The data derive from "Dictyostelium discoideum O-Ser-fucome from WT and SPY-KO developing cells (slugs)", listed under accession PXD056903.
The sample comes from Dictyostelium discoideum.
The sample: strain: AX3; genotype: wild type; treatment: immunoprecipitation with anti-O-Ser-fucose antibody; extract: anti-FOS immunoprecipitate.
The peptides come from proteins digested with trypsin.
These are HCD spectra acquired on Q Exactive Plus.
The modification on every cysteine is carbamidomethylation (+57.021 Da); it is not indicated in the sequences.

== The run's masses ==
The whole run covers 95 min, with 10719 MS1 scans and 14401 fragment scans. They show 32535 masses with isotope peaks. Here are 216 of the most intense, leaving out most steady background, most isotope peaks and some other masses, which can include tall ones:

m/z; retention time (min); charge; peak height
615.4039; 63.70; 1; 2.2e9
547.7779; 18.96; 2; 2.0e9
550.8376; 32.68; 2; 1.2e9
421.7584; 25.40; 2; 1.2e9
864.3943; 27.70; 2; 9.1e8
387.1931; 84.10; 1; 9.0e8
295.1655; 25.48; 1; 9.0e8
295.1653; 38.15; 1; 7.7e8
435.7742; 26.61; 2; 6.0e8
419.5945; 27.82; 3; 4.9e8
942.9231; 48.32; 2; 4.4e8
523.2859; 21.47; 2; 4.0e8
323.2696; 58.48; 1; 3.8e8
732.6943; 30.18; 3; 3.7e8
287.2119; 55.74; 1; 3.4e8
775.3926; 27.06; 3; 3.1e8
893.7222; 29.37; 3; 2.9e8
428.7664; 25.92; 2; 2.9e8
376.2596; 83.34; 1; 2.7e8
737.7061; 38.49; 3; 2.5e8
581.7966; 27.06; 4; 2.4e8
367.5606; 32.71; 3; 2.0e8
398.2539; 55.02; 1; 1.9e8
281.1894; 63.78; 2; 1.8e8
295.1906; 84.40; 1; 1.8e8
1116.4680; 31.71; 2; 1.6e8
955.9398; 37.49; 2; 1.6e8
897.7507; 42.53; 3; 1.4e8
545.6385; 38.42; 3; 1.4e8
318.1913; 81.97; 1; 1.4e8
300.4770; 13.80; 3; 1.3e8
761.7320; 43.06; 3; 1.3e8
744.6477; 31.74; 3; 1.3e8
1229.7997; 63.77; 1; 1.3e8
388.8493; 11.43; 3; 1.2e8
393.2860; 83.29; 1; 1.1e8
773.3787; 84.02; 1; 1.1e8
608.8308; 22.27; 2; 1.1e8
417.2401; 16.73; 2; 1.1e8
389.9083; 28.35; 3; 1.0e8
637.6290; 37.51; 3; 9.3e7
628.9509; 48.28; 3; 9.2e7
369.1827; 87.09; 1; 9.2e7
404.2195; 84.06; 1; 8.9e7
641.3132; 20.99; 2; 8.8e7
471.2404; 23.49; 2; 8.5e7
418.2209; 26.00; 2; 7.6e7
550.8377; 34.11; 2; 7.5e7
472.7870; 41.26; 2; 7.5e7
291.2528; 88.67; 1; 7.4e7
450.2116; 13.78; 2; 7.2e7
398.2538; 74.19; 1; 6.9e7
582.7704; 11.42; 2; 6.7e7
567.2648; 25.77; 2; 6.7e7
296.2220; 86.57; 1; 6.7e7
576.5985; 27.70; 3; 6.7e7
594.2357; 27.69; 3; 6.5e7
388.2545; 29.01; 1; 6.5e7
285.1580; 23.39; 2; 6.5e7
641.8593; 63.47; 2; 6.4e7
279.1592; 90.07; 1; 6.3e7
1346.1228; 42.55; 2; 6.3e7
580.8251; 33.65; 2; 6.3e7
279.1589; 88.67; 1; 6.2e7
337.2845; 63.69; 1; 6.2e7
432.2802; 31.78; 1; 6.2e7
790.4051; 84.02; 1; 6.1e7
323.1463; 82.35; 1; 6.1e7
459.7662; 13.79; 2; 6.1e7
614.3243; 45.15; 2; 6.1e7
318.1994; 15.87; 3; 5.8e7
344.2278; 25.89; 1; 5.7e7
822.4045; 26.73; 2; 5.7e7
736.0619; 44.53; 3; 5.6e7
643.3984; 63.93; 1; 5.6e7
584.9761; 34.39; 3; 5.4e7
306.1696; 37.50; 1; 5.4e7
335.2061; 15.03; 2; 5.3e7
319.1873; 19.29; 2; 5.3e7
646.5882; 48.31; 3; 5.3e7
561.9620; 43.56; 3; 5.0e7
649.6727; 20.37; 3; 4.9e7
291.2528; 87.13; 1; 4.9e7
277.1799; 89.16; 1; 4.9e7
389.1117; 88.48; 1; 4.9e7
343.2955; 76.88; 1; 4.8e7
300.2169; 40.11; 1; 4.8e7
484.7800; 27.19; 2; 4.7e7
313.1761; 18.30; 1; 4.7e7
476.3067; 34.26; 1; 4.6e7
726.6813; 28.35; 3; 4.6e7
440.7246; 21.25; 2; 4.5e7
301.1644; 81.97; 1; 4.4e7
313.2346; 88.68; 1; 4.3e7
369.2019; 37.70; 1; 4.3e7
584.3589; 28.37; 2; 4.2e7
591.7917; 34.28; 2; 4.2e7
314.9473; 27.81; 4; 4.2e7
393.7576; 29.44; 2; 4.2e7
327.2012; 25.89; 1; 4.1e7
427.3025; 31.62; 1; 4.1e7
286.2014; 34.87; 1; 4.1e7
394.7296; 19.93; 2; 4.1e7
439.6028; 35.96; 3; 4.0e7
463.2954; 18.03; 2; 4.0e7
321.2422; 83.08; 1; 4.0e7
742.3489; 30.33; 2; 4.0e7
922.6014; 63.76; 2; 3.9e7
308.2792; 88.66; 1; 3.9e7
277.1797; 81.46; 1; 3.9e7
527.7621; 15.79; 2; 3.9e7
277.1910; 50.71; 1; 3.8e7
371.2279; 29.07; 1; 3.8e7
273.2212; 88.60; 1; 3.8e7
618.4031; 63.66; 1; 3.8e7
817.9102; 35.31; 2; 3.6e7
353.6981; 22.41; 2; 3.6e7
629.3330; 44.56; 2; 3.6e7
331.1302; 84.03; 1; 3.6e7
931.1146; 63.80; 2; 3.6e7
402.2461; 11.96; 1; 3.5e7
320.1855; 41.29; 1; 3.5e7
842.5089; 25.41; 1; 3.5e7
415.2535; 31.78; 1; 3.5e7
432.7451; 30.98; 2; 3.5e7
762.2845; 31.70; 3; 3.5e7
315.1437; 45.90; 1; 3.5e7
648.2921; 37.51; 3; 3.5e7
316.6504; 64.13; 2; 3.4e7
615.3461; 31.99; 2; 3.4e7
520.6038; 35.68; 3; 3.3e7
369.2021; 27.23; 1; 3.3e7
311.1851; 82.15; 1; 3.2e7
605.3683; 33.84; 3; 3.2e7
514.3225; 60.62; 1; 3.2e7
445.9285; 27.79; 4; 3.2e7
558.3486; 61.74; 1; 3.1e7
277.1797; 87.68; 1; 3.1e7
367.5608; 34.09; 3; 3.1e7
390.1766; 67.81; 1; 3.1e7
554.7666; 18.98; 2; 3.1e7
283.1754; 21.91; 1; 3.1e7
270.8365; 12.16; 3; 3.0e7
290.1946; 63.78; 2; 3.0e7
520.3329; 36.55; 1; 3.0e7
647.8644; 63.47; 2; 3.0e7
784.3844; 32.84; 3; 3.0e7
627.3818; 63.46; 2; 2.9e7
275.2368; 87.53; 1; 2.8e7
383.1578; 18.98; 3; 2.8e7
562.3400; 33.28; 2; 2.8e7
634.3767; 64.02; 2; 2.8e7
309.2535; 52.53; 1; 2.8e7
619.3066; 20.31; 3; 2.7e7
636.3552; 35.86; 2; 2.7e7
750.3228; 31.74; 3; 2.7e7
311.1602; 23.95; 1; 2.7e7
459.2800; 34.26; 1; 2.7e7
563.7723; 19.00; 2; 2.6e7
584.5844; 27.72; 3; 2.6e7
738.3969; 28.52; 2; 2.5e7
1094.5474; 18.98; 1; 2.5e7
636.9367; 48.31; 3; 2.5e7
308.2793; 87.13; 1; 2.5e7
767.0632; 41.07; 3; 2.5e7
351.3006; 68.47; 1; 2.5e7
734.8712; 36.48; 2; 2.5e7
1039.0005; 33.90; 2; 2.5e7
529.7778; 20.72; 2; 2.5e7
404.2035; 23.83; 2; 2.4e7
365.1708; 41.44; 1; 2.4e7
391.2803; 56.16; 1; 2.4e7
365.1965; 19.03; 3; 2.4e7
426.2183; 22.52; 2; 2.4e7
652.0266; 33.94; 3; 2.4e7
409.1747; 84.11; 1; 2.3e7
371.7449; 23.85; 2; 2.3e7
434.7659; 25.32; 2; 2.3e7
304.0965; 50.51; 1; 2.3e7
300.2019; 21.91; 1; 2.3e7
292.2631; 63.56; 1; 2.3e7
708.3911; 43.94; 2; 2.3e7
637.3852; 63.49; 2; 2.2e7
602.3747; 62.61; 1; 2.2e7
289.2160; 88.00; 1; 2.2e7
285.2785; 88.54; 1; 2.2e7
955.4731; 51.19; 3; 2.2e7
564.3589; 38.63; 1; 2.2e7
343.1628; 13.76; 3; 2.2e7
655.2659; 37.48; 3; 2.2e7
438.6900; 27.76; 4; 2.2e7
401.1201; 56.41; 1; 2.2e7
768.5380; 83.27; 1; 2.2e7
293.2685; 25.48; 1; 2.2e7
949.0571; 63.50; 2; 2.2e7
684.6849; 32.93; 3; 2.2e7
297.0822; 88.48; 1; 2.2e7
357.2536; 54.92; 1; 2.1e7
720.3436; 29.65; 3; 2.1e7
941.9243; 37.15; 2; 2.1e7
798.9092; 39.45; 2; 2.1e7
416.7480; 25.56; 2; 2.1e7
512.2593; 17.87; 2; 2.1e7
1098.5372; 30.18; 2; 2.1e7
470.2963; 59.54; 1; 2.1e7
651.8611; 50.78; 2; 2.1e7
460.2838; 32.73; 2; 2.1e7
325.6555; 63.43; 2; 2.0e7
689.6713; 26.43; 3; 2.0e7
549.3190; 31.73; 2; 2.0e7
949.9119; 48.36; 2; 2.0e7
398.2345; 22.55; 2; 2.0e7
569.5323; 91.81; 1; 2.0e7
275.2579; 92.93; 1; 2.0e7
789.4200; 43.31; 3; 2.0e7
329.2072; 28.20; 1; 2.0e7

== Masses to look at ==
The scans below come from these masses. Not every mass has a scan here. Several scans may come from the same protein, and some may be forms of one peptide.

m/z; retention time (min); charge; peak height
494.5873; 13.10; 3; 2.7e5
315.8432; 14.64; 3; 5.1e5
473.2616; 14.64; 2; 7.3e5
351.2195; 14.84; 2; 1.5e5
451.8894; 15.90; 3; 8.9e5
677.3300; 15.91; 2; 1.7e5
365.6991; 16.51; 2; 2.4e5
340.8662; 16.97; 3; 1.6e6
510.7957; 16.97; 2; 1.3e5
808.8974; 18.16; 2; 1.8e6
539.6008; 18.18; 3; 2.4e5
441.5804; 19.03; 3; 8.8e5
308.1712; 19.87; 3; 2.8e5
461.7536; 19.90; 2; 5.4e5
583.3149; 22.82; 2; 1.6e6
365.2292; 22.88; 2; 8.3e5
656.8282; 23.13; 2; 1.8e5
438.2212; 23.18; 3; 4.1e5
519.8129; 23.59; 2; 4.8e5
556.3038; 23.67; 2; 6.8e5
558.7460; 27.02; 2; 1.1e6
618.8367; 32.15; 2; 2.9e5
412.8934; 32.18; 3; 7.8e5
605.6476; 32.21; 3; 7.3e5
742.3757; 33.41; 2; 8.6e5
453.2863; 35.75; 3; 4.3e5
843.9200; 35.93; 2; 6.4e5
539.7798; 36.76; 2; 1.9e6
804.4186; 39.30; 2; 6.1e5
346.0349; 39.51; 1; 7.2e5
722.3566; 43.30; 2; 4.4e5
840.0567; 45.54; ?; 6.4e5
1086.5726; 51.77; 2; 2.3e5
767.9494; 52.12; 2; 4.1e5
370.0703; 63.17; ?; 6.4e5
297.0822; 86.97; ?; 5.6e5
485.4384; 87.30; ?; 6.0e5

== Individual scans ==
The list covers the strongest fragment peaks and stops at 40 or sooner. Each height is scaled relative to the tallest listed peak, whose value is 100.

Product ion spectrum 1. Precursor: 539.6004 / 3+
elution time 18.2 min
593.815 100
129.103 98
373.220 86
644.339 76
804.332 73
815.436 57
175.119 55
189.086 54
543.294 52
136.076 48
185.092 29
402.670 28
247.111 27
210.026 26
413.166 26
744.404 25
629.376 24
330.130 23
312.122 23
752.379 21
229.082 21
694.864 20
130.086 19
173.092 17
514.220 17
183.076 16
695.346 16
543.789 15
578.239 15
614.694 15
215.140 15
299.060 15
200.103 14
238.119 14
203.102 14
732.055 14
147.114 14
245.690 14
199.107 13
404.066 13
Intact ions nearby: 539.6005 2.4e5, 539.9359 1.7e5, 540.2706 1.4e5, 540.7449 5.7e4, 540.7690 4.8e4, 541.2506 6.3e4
Peaks accounted for:
m/z 175.119: y(1) +R
m/z 373.220: y(3) +PT
m/z 629.376: y(5) +QK
m/z 744.404: y(6) +D
m/z 815.436: y(7) +A
m/z 543.294: y(10)^2 +AAQ
m/z 593.815: y(11)^2 +T
m/z 644.339: y(12)^2 +T
m/z 694.864: y(13)^2 +T
m/z 752.379: y(14)^2 +D
m/z 229.082: b(2) +(ac)-AD
m/z 330.130: b(3) +T
m/z 312.122: b(3)-H2O
m/z 413.166: b(4)-H2O
m/z 514.220: b(5)-H2O
m/z 173.092: TA internal
m/z 185.092: TT-H2O internal
m/z 199.107: PT internal
m/z 200.103: AQ internal
m/z 203.102: TT internal
Candidate: (ac)-ADTTTAAQADQKPTR, 99%
Protein: Small ribosomal subunit protein uS5 (rps2, P27685)

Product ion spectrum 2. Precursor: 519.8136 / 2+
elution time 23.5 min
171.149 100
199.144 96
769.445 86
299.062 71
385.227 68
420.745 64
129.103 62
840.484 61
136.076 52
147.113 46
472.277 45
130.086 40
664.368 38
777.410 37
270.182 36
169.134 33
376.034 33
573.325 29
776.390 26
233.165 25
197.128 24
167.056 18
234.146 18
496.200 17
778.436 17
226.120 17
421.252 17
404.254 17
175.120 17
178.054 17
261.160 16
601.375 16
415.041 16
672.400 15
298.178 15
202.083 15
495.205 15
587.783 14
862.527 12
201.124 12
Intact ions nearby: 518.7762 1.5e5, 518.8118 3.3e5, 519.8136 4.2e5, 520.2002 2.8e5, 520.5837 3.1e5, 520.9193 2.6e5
Peaks accounted for:
m/z 147.113: y(1) +K
m/z 472.277: y(4) +PVE
m/z 573.325: y(5) +T
m/z 672.400: y(6) +V
m/z 769.445: y(7) +P
m/z 385.227: y(7)^2
m/z 840.484: y(8) +A
m/z 420.745: y(8)^2
m/z 199.144: b(2) +VV
m/z 270.182: b(3) +A
m/z 129.103: y(1)-H2O
m/z 130.086: y(1)-NH3
m/z 171.149: a(2)
m/z 169.134: PV-CO internal
m/z 197.128: PV internal
m/z 201.124: VT internal
m/z 298.178: PVT internal
Candidate: VVAPVTPVEK, 99%
Protein: Large ribosomal subunit protein eL6 (rpl6, Q54D63)

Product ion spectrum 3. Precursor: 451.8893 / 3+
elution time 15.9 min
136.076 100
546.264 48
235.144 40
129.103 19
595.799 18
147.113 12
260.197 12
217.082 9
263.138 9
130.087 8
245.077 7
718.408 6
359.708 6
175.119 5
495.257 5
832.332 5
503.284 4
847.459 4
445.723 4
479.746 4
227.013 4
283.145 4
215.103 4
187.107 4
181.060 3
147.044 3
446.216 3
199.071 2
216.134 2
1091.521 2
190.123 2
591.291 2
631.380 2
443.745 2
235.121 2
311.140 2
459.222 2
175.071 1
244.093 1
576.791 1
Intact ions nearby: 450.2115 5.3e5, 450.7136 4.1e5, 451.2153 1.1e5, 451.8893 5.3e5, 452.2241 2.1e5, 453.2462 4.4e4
Peaks accounted for:
m/z 147.113: y(1) +K
m/z 260.197: y(2) +I
m/z 503.284: y(4) +NE
m/z 631.380: y(5) +K
m/z 718.408: y(6) +S
m/z 359.708: y(6)^2
m/z 847.459: y(7) +E
m/z 1091.521: y(9) +DE
m/z 546.264: y(9)^2
m/z 595.799: y(10)^2 +V
m/z 263.138: b(2) +YV
m/z 129.103: y(1)-H2O
m/z 130.087: y(1)-NH3
m/z 479.746: y(8)-H2O^2
m/z 235.144: a(2)
m/z 446.216: prec-NH3^3
m/z 187.107: VD-CO internal
m/z 199.071: ES-H2O internal
m/z 215.103: VD internal
m/z 216.134: SK internal
m/z 217.082: ES internal
m/z 244.093: NE internal
m/z 245.077: DE internal
m/z 459.222: ESKN internal
m/z 136.076: imm(Y)
Candidate: YVDEESKNEIK, 99%
Protein: Small ribosomal subunit protein uS9 (rps16, Q54Q51)

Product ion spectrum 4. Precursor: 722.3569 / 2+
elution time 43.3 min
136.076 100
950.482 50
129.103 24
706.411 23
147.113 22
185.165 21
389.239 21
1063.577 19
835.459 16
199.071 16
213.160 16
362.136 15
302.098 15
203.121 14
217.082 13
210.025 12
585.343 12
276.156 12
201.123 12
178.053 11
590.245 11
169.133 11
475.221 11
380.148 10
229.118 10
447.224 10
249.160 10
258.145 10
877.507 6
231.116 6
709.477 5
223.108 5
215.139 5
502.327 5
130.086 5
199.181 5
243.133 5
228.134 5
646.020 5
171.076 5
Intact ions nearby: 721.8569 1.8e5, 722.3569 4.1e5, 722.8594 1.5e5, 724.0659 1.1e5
Peaks accounted for:
m/z 147.113: y(1) +K
m/z 276.156: y(2) +E
m/z 389.239: y(3) +L
m/z 502.327: y(4) +I
m/z 706.411: y(6) +GF
m/z 835.459: y(7) +E
m/z 950.482: y(8) +D
m/z 1063.577: y(9) +L
m/z 217.082: b(2) +ES
m/z 380.148: b(3) +Y
m/z 129.103: y(1)-H2O
m/z 130.086: y(1)-NH3
m/z 258.145: y(2)-H2O
m/z 199.071: b(2)-H2O
m/z 362.136: b(3)-H2O
m/z 475.221: b(4)-H2O
m/z 590.245: b(5)-H2O
m/z 201.123: LD-CO internal
m/z 215.139: LE-CO internal
m/z 229.118: LD internal
m/z 243.133: LE internal
m/z 302.098: DEG internal
m/z 447.224: EGFI internal
m/z 136.076: imm(Y)
Candidate: ESYLDEGFILEK as its M+1 isotope, 99%
Protein: T-complex protein 1 subunit beta (cct2, Q54ES9)

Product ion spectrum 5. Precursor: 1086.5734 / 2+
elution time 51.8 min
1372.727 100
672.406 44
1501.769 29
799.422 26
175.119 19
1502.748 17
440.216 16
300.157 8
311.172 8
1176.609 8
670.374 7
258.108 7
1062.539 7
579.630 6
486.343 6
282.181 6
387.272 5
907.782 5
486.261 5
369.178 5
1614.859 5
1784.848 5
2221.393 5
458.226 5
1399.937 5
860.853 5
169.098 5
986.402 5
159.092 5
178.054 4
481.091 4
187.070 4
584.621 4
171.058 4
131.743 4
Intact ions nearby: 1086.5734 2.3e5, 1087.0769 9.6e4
Peaks accounted for:
m/z 175.119: y(1) +R
m/z 387.272: y(3) +IV
m/z 486.343: y(4) +V
m/z 672.406: y(6) +GE
m/z 1062.539: y(9) +FQD
m/z 1176.609: y(10) +N
m/z 1372.727: y(12) +PV
m/z 1501.769: y(13) +E
m/z 1614.859: y(14) +L
m/z 486.261: b(5)
m/z 670.374: b(7) +AL
m/z 799.422: b(8) +E
m/z 1784.848: b(17)
m/z 169.098: b(2)-H2O
m/z 282.181: b(3)-H2O
m/z 187.070: AD internal
m/z 258.108: ADA internal
m/z 300.157: LAD internal
m/z 311.172: PVN internal
m/z 440.216: EPVN internal
Candidate: VSLADALEPVNFQDGEVIVR as its M+1 isotope, 99%
Protein: cAMP-dependent protein kinase regulatory subunit (pkaR, P05987)

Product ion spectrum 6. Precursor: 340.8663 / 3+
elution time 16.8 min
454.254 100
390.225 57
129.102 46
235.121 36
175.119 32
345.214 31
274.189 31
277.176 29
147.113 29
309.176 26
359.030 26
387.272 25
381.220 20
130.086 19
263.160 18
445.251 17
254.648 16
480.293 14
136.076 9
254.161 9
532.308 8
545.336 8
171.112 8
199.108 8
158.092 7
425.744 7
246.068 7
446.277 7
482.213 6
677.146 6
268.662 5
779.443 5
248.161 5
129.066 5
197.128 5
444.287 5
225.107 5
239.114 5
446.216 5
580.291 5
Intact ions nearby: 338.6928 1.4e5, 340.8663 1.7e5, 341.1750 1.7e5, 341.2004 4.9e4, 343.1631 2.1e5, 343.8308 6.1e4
Peaks accounted for:
m/z 147.113: y(1) +K
m/z 248.161: y(2) +T
m/z 345.214: y(3) +P
m/z 444.287: y(4) +V
m/z 545.336: y(5) +T
m/z 779.443: y(7) +PH
m/z 390.225: y(7)^2
m/z 425.744: y(8)^2 +A
m/z 454.254: y(9)^2 +G
m/z 171.112: b(2) +LG
m/z 129.102: y(1)-H2O
m/z 130.086: y(1)-NH3
m/z 381.220: y(7)-H2O^2
m/z 445.251: y(9)-H2O^2
m/z 129.066: GA internal
m/z 197.128: VP internal
m/z 199.108: PT internal
m/z 235.121: PH internal
m/z 239.114: HT internal
Candidate: LGAPHTVPTK, 99%
Protein: Small ribosomal subunit protein uS5 (rps2, P27685)

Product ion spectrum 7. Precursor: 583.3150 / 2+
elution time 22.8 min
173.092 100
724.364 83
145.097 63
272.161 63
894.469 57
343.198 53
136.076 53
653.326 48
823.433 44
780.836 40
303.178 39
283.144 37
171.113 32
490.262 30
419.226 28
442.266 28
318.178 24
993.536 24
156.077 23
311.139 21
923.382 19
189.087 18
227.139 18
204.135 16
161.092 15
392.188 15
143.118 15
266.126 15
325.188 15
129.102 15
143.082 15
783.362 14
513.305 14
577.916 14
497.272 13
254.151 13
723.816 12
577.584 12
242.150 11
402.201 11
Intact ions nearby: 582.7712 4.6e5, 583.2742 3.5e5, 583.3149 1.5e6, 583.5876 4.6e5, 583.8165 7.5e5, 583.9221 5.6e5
Peaks accounted for:
m/z 204.135: y(2) +GK
m/z 318.178: y(3) +N
m/z 419.226: y(4) +T
m/z 490.262: y(5) +A
m/z 653.326: y(6) +Y
m/z 724.364: y(7) +A
m/z 823.433: y(8) +V
m/z 894.469: y(9) +A
m/z 993.536: y(10) +V
m/z 497.272: y(10)^2
m/z 173.092: b(2) +TA
m/z 272.161: b(3) +V
m/z 343.198: b(4) +A
m/z 442.266: b(5) +V
m/z 513.305: b(6) +A
m/z 129.102: y(1)-H2O
m/z 402.201: y(4)-NH3
m/z 254.151: b(3)-H2O
m/z 325.188: b(4)-H2O
m/z 145.097: a(2)
m/z 143.118: AV-CO internal
m/z 171.113: AV internal
m/z 242.150: AVA internal
m/z 136.076: imm(Y)
Candidate: TAVAVAYATNGK, 99%
Protein: Small ribosomal subunit protein uS9 (rps16, Q54Q51)

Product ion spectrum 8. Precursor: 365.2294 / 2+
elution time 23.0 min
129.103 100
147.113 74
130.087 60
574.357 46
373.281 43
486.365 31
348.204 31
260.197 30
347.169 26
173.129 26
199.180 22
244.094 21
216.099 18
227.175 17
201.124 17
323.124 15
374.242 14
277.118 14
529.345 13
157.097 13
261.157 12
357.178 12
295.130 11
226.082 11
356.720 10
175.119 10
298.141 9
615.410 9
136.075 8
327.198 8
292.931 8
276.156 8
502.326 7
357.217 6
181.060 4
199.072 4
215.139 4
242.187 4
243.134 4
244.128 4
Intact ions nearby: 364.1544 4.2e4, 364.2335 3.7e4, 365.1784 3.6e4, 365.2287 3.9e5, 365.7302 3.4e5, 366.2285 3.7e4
Peaks accounted for:
m/z 147.113: y(1) +K
m/z 260.197: y(2) +I
m/z 373.281: y(3) +I
m/z 486.365: y(4) +I
m/z 244.094: b(3) +AGD
m/z 357.178: b(4) +I
m/z 129.103: y(1)-H2O
m/z 130.087: y(1)-NH3
m/z 242.187: y(2)-H2O
m/z 226.082: b(3)-H2O
m/z 216.099: a(3)
m/z 356.720: prec-NH3^2
Candidate: AGDIIIK, 90%
Protein: cAMP-dependent protein kinase regulatory subunit (pkaR, P05987)

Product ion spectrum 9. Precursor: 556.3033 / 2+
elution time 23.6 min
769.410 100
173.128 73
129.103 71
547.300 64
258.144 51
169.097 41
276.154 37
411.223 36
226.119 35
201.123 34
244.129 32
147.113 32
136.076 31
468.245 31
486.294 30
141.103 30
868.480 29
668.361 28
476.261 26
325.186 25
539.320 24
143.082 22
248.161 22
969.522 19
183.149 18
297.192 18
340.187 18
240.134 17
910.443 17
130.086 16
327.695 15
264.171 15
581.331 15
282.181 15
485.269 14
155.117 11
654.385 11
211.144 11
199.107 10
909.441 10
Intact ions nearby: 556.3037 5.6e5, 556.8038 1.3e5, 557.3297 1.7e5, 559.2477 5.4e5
Peaks accounted for:
m/z 147.113: y(1) +K
m/z 248.161: y(2) +T
m/z 411.223: y(3) +Y
m/z 468.245: y(4) +G
m/z 581.331: y(5) +I
m/z 668.361: y(6) +S
m/z 769.410: y(7) +T
m/z 868.480: y(8) +V
m/z 969.522: y(9) +T
m/z 485.269: y(9)^2
m/z 143.082: b(2) +AA
m/z 244.129: b(3) +T
m/z 129.103: y(1)-H2O
m/z 130.086: y(1)-NH3
m/z 476.261: y(9)-H2O^2
m/z 226.119: b(3)-H2O
m/z 325.186: b(4)-H2O
m/z 547.300: prec-H2O^2
m/z 173.128: TV-CO internal
m/z 201.123: TV internal
m/z 240.134: SIG-H2O internal
m/z 258.144: SIG internal
m/z 136.076: imm(Y)
Candidate: AATVTSIGYTK, 99%
Protein: cAMP-dependent protein kinase regulatory subunit (pkaR, P05987)

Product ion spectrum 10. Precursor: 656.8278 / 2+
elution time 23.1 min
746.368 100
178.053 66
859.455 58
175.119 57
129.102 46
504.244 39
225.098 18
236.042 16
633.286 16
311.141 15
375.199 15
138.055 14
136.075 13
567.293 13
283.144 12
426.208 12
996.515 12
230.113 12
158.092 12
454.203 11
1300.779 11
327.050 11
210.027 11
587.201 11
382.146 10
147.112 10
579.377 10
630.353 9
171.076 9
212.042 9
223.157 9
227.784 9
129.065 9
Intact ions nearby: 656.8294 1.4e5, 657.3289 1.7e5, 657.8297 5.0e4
Peaks accounted for:
m/z 175.119: y(1) +R
m/z 375.199: y(3) +AE
m/z 504.244: y(4) +E
m/z 633.286: y(5) +E
m/z 746.368: y(6) +L
m/z 859.455: y(7) +I
m/z 996.515: y(8) +H
m/z 129.065: b(2) +GA
m/z 230.113: b(3) +T
m/z 454.203: b(5) +SH
m/z 567.293: b(6) +I
m/z 158.092: y(1)-NH3
m/z 426.208: a(5)
m/z 225.098: SH internal
Candidate: GATSHILEEAER, 99%
Protein: T-complex protein 1 subunit beta (cct2, Q54ES9)

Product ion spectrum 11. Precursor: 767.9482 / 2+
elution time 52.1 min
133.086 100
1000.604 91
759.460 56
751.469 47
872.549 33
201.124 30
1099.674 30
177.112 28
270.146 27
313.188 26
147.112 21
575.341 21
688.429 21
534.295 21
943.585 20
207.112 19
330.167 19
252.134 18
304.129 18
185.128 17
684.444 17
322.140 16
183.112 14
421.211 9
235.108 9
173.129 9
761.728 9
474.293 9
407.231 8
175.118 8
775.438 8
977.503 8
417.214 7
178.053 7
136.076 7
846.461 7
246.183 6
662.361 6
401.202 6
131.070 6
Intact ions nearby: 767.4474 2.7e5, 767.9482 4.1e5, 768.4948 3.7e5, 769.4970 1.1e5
Peaks accounted for:
m/z 147.112: y(1) +K
m/z 246.183: y(2) +V
m/z 474.293: y(4) +DL
m/z 575.341: y(5) +T
m/z 688.429: y(6) +I
m/z 759.460: y(7) +A
m/z 872.549: y(8) +I
m/z 943.585: y(9) +A
m/z 1000.604: y(10) +G
m/z 1099.674: y(11) +V
m/z 201.124: b(2) +LS
m/z 534.295: b(5) +SFV
m/z 662.361: b(7) +GA
m/z 775.438: b(8) +I
m/z 846.461: b(9) +A
m/z 183.112: b(2)-H2O
m/z 270.146: b(3)-H2O
m/z 417.214: b(4)-H2O
m/z 173.129: a(2)
m/z 185.128: AI internal
m/z 207.112: SF-CO internal
m/z 235.108: SF internal
m/z 304.129: SSF-H2O internal
m/z 313.188: GAIA internal
m/z 322.140: SSF internal
m/z 330.167: ITD internal
m/z 401.202: AITD internal
m/z 421.211: SSFV internal
Candidate: LSSFVGAIAITDLVK as its M+1 isotope, 99%
Protein: T-complex protein 1 subunit beta (cct2, Q54ES9)

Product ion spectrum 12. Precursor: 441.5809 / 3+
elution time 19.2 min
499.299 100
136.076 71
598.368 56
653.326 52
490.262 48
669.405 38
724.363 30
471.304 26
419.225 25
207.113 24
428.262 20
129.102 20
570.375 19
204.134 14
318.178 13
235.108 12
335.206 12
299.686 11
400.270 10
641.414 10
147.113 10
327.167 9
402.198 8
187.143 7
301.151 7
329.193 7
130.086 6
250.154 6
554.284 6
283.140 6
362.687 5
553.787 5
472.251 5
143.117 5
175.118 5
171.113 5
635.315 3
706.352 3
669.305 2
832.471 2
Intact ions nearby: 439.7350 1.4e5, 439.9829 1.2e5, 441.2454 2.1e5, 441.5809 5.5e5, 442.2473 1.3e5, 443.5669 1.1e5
Peaks accounted for:
m/z 147.113: y(1) +K
m/z 204.134: y(2) +G
m/z 318.178: y(3) +N
m/z 419.225: y(4) +T
m/z 490.262: y(5) +A
m/z 653.326: y(6) +Y
m/z 327.167: y(6)^2
m/z 724.363: y(7) +A
m/z 362.687: y(7)^2
m/z 329.193: b(3) +RTA
m/z 428.262: b(4) +V
m/z 499.299: b(5) +A
m/z 250.154: b(5)^2
m/z 598.368: b(6) +V
m/z 299.686: b(6)^2
m/z 669.405: b(7) +A
m/z 335.206: b(7)^2
m/z 832.471: b(8) +Y
m/z 129.102: y(1)-H2O
m/z 130.086: y(1)-NH3
m/z 301.151: y(3)-NH3
m/z 402.198: y(4)-NH3
m/z 472.251: y(5)-H2O
m/z 635.315: y(6)-H2O
m/z 706.352: y(7)-H2O
m/z 400.270: a(4)
m/z 471.304: a(5)
m/z 570.375: a(6)
m/z 641.414: a(7)
m/z 143.117: AV-CO internal
m/z 171.113: AV internal
m/z 207.113: AY-CO internal
m/z 235.108: AY internal
m/z 136.076: imm(Y)
Candidate: RTAVAVAYATNGK as its M+1 isotope, 99%
Protein: Small ribosomal subunit protein uS9 (rps16, Q54Q51)

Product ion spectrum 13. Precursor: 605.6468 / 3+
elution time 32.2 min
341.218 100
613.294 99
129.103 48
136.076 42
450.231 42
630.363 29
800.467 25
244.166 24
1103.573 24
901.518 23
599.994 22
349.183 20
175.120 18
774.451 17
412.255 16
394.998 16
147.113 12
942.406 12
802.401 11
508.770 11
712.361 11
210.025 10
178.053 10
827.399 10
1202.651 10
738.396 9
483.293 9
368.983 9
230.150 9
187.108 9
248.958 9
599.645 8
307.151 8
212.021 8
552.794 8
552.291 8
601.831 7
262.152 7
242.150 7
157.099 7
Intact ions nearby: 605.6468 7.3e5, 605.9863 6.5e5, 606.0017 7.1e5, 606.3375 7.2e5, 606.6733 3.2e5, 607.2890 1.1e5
Peaks accounted for:
m/z 175.120: y(1) +R
m/z 262.152: y(2) +S
m/z 349.183: y(3) +S
m/z 450.231: y(4) +T
m/z 613.294: y(5) +Y
m/z 307.151: y(5)^2
m/z 712.361: y(6) +V
m/z 774.451: b(7)
m/z 1103.573: b(10) +VDD
m/z 552.291: b(10)^2
m/z 1202.651: b(11) +V
m/z 601.831: b(11)^2
m/z 599.645: prec-H2O^3
m/z 129.103: GV-CO internal
m/z 157.099: GV internal
m/z 242.150: LQ internal
m/z 136.076: imm(Y)
m/z 552.794: b(10)^2 M+1
Candidate: KLLQYAGVDDVYTSSR, 99%
Protein: Small ribosomal subunit protein uS5 (rps2, P27685)

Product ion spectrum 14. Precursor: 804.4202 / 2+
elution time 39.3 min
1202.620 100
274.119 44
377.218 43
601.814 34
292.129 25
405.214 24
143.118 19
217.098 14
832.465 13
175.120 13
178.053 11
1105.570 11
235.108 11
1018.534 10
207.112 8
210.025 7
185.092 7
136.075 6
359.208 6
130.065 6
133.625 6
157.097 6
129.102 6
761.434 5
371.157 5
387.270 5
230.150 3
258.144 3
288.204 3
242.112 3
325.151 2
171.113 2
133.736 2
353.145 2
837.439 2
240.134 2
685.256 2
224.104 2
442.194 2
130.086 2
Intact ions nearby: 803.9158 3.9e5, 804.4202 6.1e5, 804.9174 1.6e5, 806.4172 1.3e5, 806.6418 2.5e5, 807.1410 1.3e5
Peaks accounted for:
m/z 175.120: y(1) +R
m/z 288.204: y(2) +L
m/z 387.270: y(3) +V
m/z 761.434: y(6) +CTI
m/z 832.465: y(7) +A
m/z 1018.534: y(9) +GE
m/z 1105.570: y(10) +S
m/z 1202.620: y(11) +P
m/z 601.814: y(11)^2
m/z 235.108: b(2) +FS
m/z 292.129: b(3) +G
m/z 405.214: b(4) +I
m/z 217.098: b(2)-H2O
m/z 274.119: b(3)-H2O
m/z 207.112: a(2)
m/z 377.218: a(4)
m/z 143.118: GI-CO internal
m/z 157.097: PS-CO internal
m/z 171.113: GI internal
m/z 185.092: PS internal
m/z 224.104: PSG-H2O internal
m/z 240.134: SGI-H2O internal
m/z 242.112: PSG internal
m/z 258.144: SGI internal
m/z 371.157: PSGE internal
m/z 442.194: PSGEA internal
Candidate: FSGIPSGEACTIVLR as its M+1 isotope, 99%
Protein: T-complex protein 1 subunit beta (cct2, Q54ES9)

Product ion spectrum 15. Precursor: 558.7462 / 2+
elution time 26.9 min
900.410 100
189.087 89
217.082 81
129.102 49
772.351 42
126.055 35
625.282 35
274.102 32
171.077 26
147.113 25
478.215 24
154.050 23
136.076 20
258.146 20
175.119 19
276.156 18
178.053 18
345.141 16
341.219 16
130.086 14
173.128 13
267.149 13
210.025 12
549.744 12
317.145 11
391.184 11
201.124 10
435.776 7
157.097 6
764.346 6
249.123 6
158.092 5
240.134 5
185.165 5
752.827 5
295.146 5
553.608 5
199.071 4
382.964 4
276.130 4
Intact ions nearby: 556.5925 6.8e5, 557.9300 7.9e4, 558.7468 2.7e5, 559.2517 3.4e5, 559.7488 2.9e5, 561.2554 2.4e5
Peaks accounted for:
m/z 147.113: y(1) +K
m/z 276.156: y(2) +E
m/z 391.184: y(3) +D
m/z 478.215: y(4) +S
m/z 625.282: y(5) +F
m/z 772.351: y(6) +F
m/z 900.410: y(8) +GA
m/z 217.082: b(2) +SE
m/z 274.102: b(3) +G
m/z 345.141: b(4) +A
m/z 129.102: y(1)-H2O
m/z 130.086: y(1)-NH3
m/z 258.146: y(2)-H2O
m/z 199.071: b(2)-H2O
m/z 189.087: a(2)
m/z 317.145: a(4)
m/z 549.744: prec-H2O^2
m/z 267.149: FF-CO internal
m/z 295.146: FF internal
Candidate: SEGAFFSDEK, 99%
Protein: Large ribosomal subunit protein eL6 (rpl6, Q54D63)

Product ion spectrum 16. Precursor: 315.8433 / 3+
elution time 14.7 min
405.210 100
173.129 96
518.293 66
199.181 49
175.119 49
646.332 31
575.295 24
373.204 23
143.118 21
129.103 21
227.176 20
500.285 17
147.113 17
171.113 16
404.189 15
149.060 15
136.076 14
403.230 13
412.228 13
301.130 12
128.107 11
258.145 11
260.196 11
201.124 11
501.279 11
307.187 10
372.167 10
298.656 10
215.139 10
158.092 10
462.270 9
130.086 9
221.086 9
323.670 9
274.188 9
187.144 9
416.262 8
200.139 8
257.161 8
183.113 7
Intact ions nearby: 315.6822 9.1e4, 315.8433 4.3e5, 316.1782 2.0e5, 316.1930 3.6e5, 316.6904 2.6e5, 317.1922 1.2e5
Peaks accounted for:
m/z 147.113: y(1) +K
m/z 412.228: y(3) +HQ
m/z 575.295: y(4) +Y
m/z 646.332: y(5) +A
m/z 323.670: y(5)^2
m/z 373.204: y(6)^2 +V
m/z 201.124: b(2) +SI
m/z 129.103: y(1)-H2O
m/z 130.086: y(1)-NH3
m/z 257.161: y(2)-H2O
m/z 258.145: y(2)-NH3
m/z 183.113: b(2)-H2O
m/z 173.129: a(2)
m/z 372.167: AYH internal
m/z 136.076: imm(Y)
Candidate: SIVAYHQK, 99%
Protein: Small ribosomal subunit protein uS9 (rps16, Q54Q51)

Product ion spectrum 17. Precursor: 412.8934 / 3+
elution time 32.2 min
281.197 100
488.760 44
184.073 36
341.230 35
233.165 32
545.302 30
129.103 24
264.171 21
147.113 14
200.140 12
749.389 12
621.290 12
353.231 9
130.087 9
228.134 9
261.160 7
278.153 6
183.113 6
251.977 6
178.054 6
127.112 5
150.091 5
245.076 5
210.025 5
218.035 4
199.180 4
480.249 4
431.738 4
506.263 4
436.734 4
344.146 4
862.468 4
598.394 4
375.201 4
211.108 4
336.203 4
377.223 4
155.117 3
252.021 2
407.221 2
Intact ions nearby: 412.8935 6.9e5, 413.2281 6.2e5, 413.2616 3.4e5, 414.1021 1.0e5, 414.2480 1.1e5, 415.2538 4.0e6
Peaks accounted for:
m/z 147.113: y(1) +K
m/z 278.153: y(2) +M
m/z 377.223: y(3) +V
m/z 506.263: y(4) +E
m/z 621.290: y(5) +D
m/z 749.389: y(6) +K
m/z 862.468: y(7) +L
m/z 431.738: y(7)^2
m/z 488.760: y(8)^2 +N
m/z 545.302: y(9)^2 +L
m/z 261.160: b(2) +FL
m/z 375.201: b(3) +N
m/z 129.103: y(1)-H2O
m/z 130.087: y(1)-NH3
m/z 480.249: y(8)-NH3^2
m/z 233.165: a(2)
m/z 407.221: prec-NH3^3
m/z 344.146: DEV internal
Candidate: FLNLKDEVMK, 99%
Protein: Small ribosomal subunit protein uS5 (rps2, P27685)

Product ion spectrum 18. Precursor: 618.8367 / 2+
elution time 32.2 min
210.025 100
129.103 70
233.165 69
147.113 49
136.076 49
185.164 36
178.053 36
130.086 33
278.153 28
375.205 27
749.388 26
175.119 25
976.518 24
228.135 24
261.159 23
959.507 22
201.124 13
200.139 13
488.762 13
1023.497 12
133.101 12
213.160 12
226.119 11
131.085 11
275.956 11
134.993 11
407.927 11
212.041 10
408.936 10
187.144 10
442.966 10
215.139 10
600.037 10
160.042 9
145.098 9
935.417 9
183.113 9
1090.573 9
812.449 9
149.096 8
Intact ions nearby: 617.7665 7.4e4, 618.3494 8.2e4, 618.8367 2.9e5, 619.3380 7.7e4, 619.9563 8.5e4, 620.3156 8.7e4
The same neutral mass as scan 17, at another charge and at about the same time. Shared peaks include scan 17's b(2), b(3), y(1), y(2), y(6) and y(8)^2.
Peaks accounted for:
m/z 147.113: y(1) +K
m/z 278.153: y(2) +M
m/z 749.388: y(6)
m/z 976.518: y(8) +NL
m/z 488.762: y(8)^2
m/z 261.159: b(2) +FL
m/z 375.205: b(3) +N
m/z 959.507: b(8)
m/z 1090.573: b(9) +M
m/z 129.103: y(1)-H2O
m/z 130.086: y(1)-NH3
m/z 233.165: a(2)
Candidate: FLNLKDEVMK, 98%
Protein: Small ribosomal subunit protein uS5 (rps2, P27685)

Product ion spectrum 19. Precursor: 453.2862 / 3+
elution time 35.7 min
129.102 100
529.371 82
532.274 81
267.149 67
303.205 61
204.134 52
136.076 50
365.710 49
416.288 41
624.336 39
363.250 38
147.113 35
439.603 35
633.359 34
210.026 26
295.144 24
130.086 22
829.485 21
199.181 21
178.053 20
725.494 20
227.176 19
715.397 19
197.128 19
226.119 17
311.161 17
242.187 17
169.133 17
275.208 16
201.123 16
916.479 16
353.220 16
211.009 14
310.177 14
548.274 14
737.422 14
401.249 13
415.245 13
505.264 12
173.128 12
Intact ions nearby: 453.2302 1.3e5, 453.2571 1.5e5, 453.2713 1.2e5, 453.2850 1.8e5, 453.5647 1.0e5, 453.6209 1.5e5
Peaks accounted for:
m/z 147.113: y(1) +K
m/z 204.134: y(2) +G
m/z 303.205: y(3) +V
m/z 416.288: y(4) +I
m/z 529.371: y(5) +L
m/z 725.494: y(7) +PV
m/z 363.250: y(7)^2
m/z 242.187: b(2) +LK
m/z 633.359: b(5) +VYE
m/z 365.710: b(6)^2 +P
m/z 829.485: b(7) +V
m/z 415.245: b(7)^2
m/z 129.102: y(1)-H2O
m/z 130.086: y(1)-NH3
m/z 169.133: PV-CO internal
m/z 197.128: PV internal
m/z 199.181: LI-CO internal
m/z 227.176: LI internal
m/z 136.076: imm(Y)
Candidate: LKVYEPVLIVGK, 99%
Protein: Small ribosomal subunit protein uS9 (rps16, Q54Q51)

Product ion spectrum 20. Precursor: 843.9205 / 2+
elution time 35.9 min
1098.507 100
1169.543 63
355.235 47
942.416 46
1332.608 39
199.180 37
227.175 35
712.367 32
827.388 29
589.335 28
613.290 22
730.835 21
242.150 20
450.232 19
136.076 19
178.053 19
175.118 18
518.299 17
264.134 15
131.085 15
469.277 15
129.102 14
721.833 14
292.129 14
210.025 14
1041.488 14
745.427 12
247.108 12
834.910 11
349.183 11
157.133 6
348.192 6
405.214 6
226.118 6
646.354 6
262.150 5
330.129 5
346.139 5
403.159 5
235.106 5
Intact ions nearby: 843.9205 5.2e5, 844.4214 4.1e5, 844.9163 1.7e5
Against scan 13, this peptide measures about 128.09 Da lighter. Shared peaks include scan 13's y(1), y(2), y(3), y(4), y(5) and y(6). Moved by the same mass: scan 13's b(7) to 646.354 (b(6) here).
Peaks accounted for:
m/z 175.118: y(1) +R
m/z 262.150: y(2) +S
m/z 349.183: y(3) +S
m/z 450.232: y(4) +T
m/z 613.290: y(5) +Y
m/z 712.367: y(6) +V
m/z 827.388: y(7) +D
m/z 942.416: y(8) +D
m/z 1041.488: y(9) +V
m/z 1098.507: y(10) +G
m/z 1169.543: y(11) +A
m/z 1332.608: y(12) +Y
m/z 730.835: y(13)^2 +Q
m/z 227.175: b(2) +LL
m/z 355.235: b(3) +Q
m/z 518.299: b(4) +Y
m/z 589.335: b(5) +A
m/z 646.354: b(6) +G
m/z 745.427: b(7) +V
m/z 721.833: y(13)-H2O^2
m/z 199.180: a(2)
m/z 834.910: prec-H2O^2
m/z 235.106: YA internal
m/z 242.150: LQ internal
m/z 264.134: QY-CO internal
m/z 292.129: QY internal
m/z 330.129: VDD internal
m/z 405.214: LQY internal
m/z 136.076: imm(Y)
Candidate: LLQYAGVDDVYTSSR, 99%
Protein: Small ribosomal subunit protein uS5 (rps2, P27685)

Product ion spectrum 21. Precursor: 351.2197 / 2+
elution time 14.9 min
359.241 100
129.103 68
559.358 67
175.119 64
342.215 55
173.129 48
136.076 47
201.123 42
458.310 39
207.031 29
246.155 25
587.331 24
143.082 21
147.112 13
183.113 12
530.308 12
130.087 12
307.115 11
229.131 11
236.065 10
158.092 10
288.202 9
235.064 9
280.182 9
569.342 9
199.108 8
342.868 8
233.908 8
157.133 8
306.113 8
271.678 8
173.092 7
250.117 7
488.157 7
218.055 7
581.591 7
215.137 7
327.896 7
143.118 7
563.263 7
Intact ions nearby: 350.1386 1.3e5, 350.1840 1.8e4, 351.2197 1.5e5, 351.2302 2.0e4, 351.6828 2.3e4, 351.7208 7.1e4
Peaks accounted for:
m/z 175.119: y(1) +R
m/z 246.155: y(2) +A
m/z 359.241: y(3) +I
m/z 458.310: y(4) +V
m/z 559.358: y(5) +T
m/z 280.182: y(5)^2
m/z 143.082: b(2) +AA
m/z 158.092: y(1)-NH3
m/z 229.131: y(2)-NH3
m/z 342.215: prec-H2O^2
m/z 173.092: AT internal
m/z 173.129: TV-CO internal
m/z 183.113: TV-H2O internal
m/z 201.123: TV internal
Candidate: AATVIAR, 98%
Protein: cAMP-dependent protein kinase regulatory subunit (pkaR, P05987)

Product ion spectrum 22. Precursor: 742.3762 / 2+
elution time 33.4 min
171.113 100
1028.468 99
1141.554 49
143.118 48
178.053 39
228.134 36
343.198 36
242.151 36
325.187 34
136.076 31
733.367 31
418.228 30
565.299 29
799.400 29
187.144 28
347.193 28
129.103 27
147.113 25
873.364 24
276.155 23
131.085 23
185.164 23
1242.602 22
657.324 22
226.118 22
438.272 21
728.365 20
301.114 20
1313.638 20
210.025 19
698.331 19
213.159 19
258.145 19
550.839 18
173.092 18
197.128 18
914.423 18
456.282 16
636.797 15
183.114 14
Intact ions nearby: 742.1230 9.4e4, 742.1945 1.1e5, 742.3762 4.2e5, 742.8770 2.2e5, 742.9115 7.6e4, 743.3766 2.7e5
Peaks accounted for:
m/z 147.113: y(1) +K
m/z 276.155: y(2) +E
m/z 347.193: y(3) +A
m/z 418.228: y(4) +A
m/z 565.299: y(5) +F
m/z 728.365: y(6) +Y
m/z 799.400: y(7) +A
m/z 914.423: y(8) +D
m/z 1028.468: y(9) +N
m/z 1141.554: y(10) +I
m/z 1242.602: y(11) +T
m/z 1313.638: y(12) +A
m/z 657.324: y(12)^2
m/z 171.113: b(2) +VA
m/z 242.151: b(3) +A
m/z 343.198: b(4) +T
m/z 456.282: b(5) +I
m/z 129.103: y(1)-H2O
m/z 258.145: y(2)-H2O
m/z 325.187: b(4)-H2O
m/z 438.272: b(5)-H2O
m/z 143.118: a(2)
m/z 733.367: prec-H2O^2
m/z 173.092: AT internal
m/z 228.134: IN internal
m/z 301.114: NDA internal
m/z 136.076: imm(Y)
Candidate: VAATINDAYFAAEK, 99%
Protein: Large ribosomal subunit protein eL6 (rpl6, Q54D63)

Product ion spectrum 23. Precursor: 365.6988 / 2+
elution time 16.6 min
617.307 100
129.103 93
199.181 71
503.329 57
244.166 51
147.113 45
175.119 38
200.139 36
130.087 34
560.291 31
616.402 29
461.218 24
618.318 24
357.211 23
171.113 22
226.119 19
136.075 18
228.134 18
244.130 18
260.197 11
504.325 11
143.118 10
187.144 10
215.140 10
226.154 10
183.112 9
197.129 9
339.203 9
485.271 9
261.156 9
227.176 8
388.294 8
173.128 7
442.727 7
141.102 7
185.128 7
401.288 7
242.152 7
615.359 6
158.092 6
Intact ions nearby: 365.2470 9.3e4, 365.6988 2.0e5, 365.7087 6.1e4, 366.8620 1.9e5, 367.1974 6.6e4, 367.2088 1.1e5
Peaks accounted for:
m/z 147.113: y(1) +K
m/z 244.166: y(2) +P
m/z 461.218: y(4) +GC
m/z 560.291: y(5) +V
m/z 617.307: y(6) +G
m/z 171.113: b(2) +IG
m/z 129.103: y(1)-H2O
m/z 130.087: y(1)-NH3
m/z 226.154: y(2)-H2O
m/z 143.118: a(2)
Candidate: IGVGCPK, 95%
Protein: T-complex protein 1 subunit beta (cct2, Q54ES9)

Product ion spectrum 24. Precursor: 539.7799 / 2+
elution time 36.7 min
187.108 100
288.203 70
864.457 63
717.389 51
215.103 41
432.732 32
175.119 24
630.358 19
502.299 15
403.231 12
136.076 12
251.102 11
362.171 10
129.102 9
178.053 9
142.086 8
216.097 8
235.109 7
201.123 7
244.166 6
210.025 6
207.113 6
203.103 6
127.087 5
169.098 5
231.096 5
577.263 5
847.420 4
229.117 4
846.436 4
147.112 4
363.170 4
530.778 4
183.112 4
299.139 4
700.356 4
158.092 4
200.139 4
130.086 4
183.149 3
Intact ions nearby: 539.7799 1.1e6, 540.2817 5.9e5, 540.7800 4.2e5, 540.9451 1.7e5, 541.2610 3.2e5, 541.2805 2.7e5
Peaks accounted for:
m/z 175.119: y(1) +R
m/z 288.203: y(2) +I
m/z 403.231: y(3) +D
m/z 502.299: y(4) +V
m/z 630.358: y(5) +Q
m/z 717.389: y(6) +S
m/z 864.457: y(7) +F
m/z 432.732: y(7)^2
m/z 215.103: b(2) +DV
m/z 362.171: b(3) +F
m/z 577.263: b(5) +SQ
m/z 158.092: y(1)-NH3
m/z 700.356: y(6)-NH3
m/z 187.108: a(2)
m/z 530.778: prec-H2O^2
m/z 201.123: DI-CO internal
m/z 207.113: FS-CO internal
m/z 216.097: SQ internal
m/z 229.117: DI internal
m/z 235.109: FS internal
m/z 363.170: FSQ internal
Candidate: DVFSQVDIR, 99%
Protein: Small ribosomal subunit protein uS9 (rps16, Q54Q51)

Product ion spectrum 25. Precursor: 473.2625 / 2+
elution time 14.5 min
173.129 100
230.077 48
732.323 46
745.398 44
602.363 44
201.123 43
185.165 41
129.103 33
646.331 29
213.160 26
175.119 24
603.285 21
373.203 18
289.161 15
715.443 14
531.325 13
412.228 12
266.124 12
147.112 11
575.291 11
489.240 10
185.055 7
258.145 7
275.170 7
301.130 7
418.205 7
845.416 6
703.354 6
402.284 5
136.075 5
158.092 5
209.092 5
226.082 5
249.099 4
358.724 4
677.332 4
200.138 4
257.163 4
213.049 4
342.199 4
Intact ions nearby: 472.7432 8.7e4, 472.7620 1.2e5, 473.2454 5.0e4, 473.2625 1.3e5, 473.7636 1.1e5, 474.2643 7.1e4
Same neutral mass as scan 16, at another charge and at about the same time. Recurring here: that scan's b(2), y(1), y(3), y(4), y(5) and y(6)^2.
Peaks accounted for:
m/z 147.112: y(1) +K
m/z 275.170: y(2) +Q
m/z 412.228: y(3) +H
m/z 575.291: y(4) +Y
m/z 646.331: y(5) +A
m/z 745.398: y(6) +V
m/z 373.203: y(6)^2
m/z 201.123: b(2) +SI
m/z 129.103: y(1)-H2O
m/z 257.163: y(2)-H2O
m/z 258.145: y(2)-NH3
m/z 173.129: a(2)
m/z 266.124: HQ internal
m/z 301.130: YH internal
m/z 136.075: imm(Y)
Candidate: SIVAYHQK, 99%
Protein: Small ribosomal subunit protein uS9 (rps16, Q54Q51)
Looks chimeric with: VLENAEGGR, 2+, precursor 472.74. Ions: y(1) 175.119, b(2) 213.160, y(3) 289.161, b(3) 342.199, y(4) 418.205, y(5) 489.240, y(6) 603.285, y(7) 732.323

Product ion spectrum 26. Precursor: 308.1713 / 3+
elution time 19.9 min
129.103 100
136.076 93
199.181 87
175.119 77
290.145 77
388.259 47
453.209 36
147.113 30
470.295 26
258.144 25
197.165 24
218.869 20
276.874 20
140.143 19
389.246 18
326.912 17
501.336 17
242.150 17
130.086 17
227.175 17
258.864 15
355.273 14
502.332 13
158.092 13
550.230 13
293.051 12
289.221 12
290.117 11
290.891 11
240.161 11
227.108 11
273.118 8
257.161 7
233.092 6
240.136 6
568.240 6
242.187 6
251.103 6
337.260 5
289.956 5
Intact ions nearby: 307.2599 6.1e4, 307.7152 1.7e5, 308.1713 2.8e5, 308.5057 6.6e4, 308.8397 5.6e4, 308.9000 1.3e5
Peaks accounted for:
m/z 175.119: y(1) +R
m/z 290.145: y(2) +D
m/z 453.209: y(3) +Y
m/z 227.108: y(3)^2
m/z 568.240: y(4) +D
m/z 242.187: b(2) +KI
m/z 355.273: b(3) +L
m/z 470.295: b(4) +D
m/z 158.092: y(1)-NH3
m/z 273.118: y(2)-NH3
m/z 550.230: y(4)-H2O
m/z 337.260: b(3)-H2O
m/z 136.076: imm(Y)
Candidate: KILDYDR, 99%
Protein: Small ribosomal subunit protein uS9 (rps16, Q54Q51)

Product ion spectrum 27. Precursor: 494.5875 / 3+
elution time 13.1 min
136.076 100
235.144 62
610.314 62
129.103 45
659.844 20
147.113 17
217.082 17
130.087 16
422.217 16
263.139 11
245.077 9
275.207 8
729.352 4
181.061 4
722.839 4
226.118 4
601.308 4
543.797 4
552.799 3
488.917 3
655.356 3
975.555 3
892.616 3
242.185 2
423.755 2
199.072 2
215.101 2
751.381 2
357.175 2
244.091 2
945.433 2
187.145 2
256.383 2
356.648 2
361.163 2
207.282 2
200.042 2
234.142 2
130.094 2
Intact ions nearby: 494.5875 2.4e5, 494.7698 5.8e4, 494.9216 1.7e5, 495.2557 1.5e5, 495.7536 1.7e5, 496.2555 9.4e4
Against scan 3, the neutral mass is about 128.09 Da heavier. Recurring here: scan 3's b(2) and y(1). Shifted by that mass, divided by the ion's charge: that scan's y(6)^2 to 423.755 (y(7)^2 here), y(7) to 975.555 (y(8) here), y(9)^2 to 610.314 (y(10)^2 here), y(10)^2 to 659.844 (y(11)^2 here).
Peaks accounted for:
m/z 147.113: y(1) +K
m/z 275.207: y(2) +K
m/z 423.755: y(7)^2
m/z 975.555: y(8) +E
m/z 552.799: y(9)^2 +E
m/z 610.314: y(10)^2 +D
m/z 659.844: y(11)^2 +V
m/z 263.139: b(2) +YV
m/z 129.103: y(1)-H2O
m/z 130.087: y(1)-NH3
m/z 543.797: y(9)-H2O^2
m/z 601.308: y(10)-H2O^2
m/z 235.144: a(2)
m/z 488.917: prec-NH3^3
m/z 199.072: ES-H2O internal
m/z 215.101: VD internal
m/z 217.082: ES internal
m/z 242.185: IK internal
m/z 244.091: NE internal
m/z 245.077: DE internal
m/z 357.175: NEI internal
m/z 136.076: imm(Y)
Candidate: YVDEESKNEIKK, 99%
Protein: Small ribosomal subunit protein uS9 (rps16, Q54Q51)

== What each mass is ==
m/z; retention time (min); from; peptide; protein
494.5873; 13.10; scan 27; YVDEESKNEIKK; rps16
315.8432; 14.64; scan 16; SIVAYHQK; rps16
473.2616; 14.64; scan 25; SIVAYHQK; rps16
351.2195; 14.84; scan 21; AATVIAR; pkaR
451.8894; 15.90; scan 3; YVDEESKNEIK; rps16
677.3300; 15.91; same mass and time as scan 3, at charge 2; YVDEESKNEIK; rps16
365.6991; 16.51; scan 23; IGVGCPK; cct2
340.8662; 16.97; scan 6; LGAPHTVPTK; rps2
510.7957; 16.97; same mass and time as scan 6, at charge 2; LGAPHTVPTK; rps2
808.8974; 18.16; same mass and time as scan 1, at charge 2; (ac)-ADTTTAAQADQKPTR; rps2
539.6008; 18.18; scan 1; (ac)-ADTTTAAQADQKPTR; rps2
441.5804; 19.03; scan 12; RTAVAVAYATNGK as its M+1 isotope; rps16
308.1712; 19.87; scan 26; KILDYDR; rps16
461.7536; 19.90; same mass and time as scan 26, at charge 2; KILDYDR; rps16
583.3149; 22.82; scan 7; TAVAVAYATNGK; rps16
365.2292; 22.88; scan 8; AGDIIIK; pkaR
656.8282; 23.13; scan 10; GATSHILEEAER; cct2
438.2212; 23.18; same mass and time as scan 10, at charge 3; GATSHILEEAER; cct2
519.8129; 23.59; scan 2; VVAPVTPVEK; rpl6
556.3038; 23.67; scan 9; AATVTSIGYTK; pkaR
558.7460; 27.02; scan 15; SEGAFFSDEK; rpl6
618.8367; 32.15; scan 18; FLNLKDEVMK; rps2
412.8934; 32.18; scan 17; FLNLKDEVMK; rps2
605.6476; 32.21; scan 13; KLLQYAGVDDVYTSSR; rps2
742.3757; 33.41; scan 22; VAATINDAYFAAEK; rpl6
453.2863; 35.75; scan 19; LKVYEPVLIVGK; rps16
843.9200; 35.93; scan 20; LLQYAGVDDVYTSSR; rps2
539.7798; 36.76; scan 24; DVFSQVDIR; rps16
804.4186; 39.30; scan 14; FSGIPSGEACTIVLR as its M+1 isotope; cct2
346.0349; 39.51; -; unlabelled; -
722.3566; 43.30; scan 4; ESYLDEGFILEK as its M+1 isotope; cct2
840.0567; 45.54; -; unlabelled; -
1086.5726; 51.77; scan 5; VSLADALEPVNFQDGEVIVR as its M+1 isotope; pkaR
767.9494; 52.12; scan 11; LSSFVGAIAITDLVK as its M+1 isotope; cct2
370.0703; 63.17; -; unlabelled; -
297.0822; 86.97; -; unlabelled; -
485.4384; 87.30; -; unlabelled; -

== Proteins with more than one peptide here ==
- Scans 1, 6, 13, 17, 18 and 20: 5 peptides of Small ribosomal subunit protein uS5 (rps2, P27685). These scans cover residues 2-16, 86-95, 161-170 and 199-214 of its 265 residues.
- Scans 2, 15 and 22: 3 peptides of Large ribosomal subunit protein eL6 (rpl6, Q54D63). These scans cover residues 40-49, 155-168 and 174-183 of its 236 residues.
- Scans 3, 7, 12, 16, 19, 24, 25, 26 and 27: 8 peptides of Small ribosomal subunit protein uS9 (rps16, Q54Q51). These scans cover residues 18-30, 50-70 and 92-118 of its 147 residues.
- Scans 4, 10, 11, 14 and 23: 5 peptides of T-complex protein 1 subunit beta (cct2, Q54ES9). These scans cover residues 25-39, 210-221, 223-229 and 361-387 of its 532 residues.
- Scans 5, 8, 9 and 21: 4 peptides of cAMP-dependent protein kinase regulatory subunit (pkaR, P05987). These scans cover residues 89-95, 146-152, 199-218 and 272-282 of its 327 residues.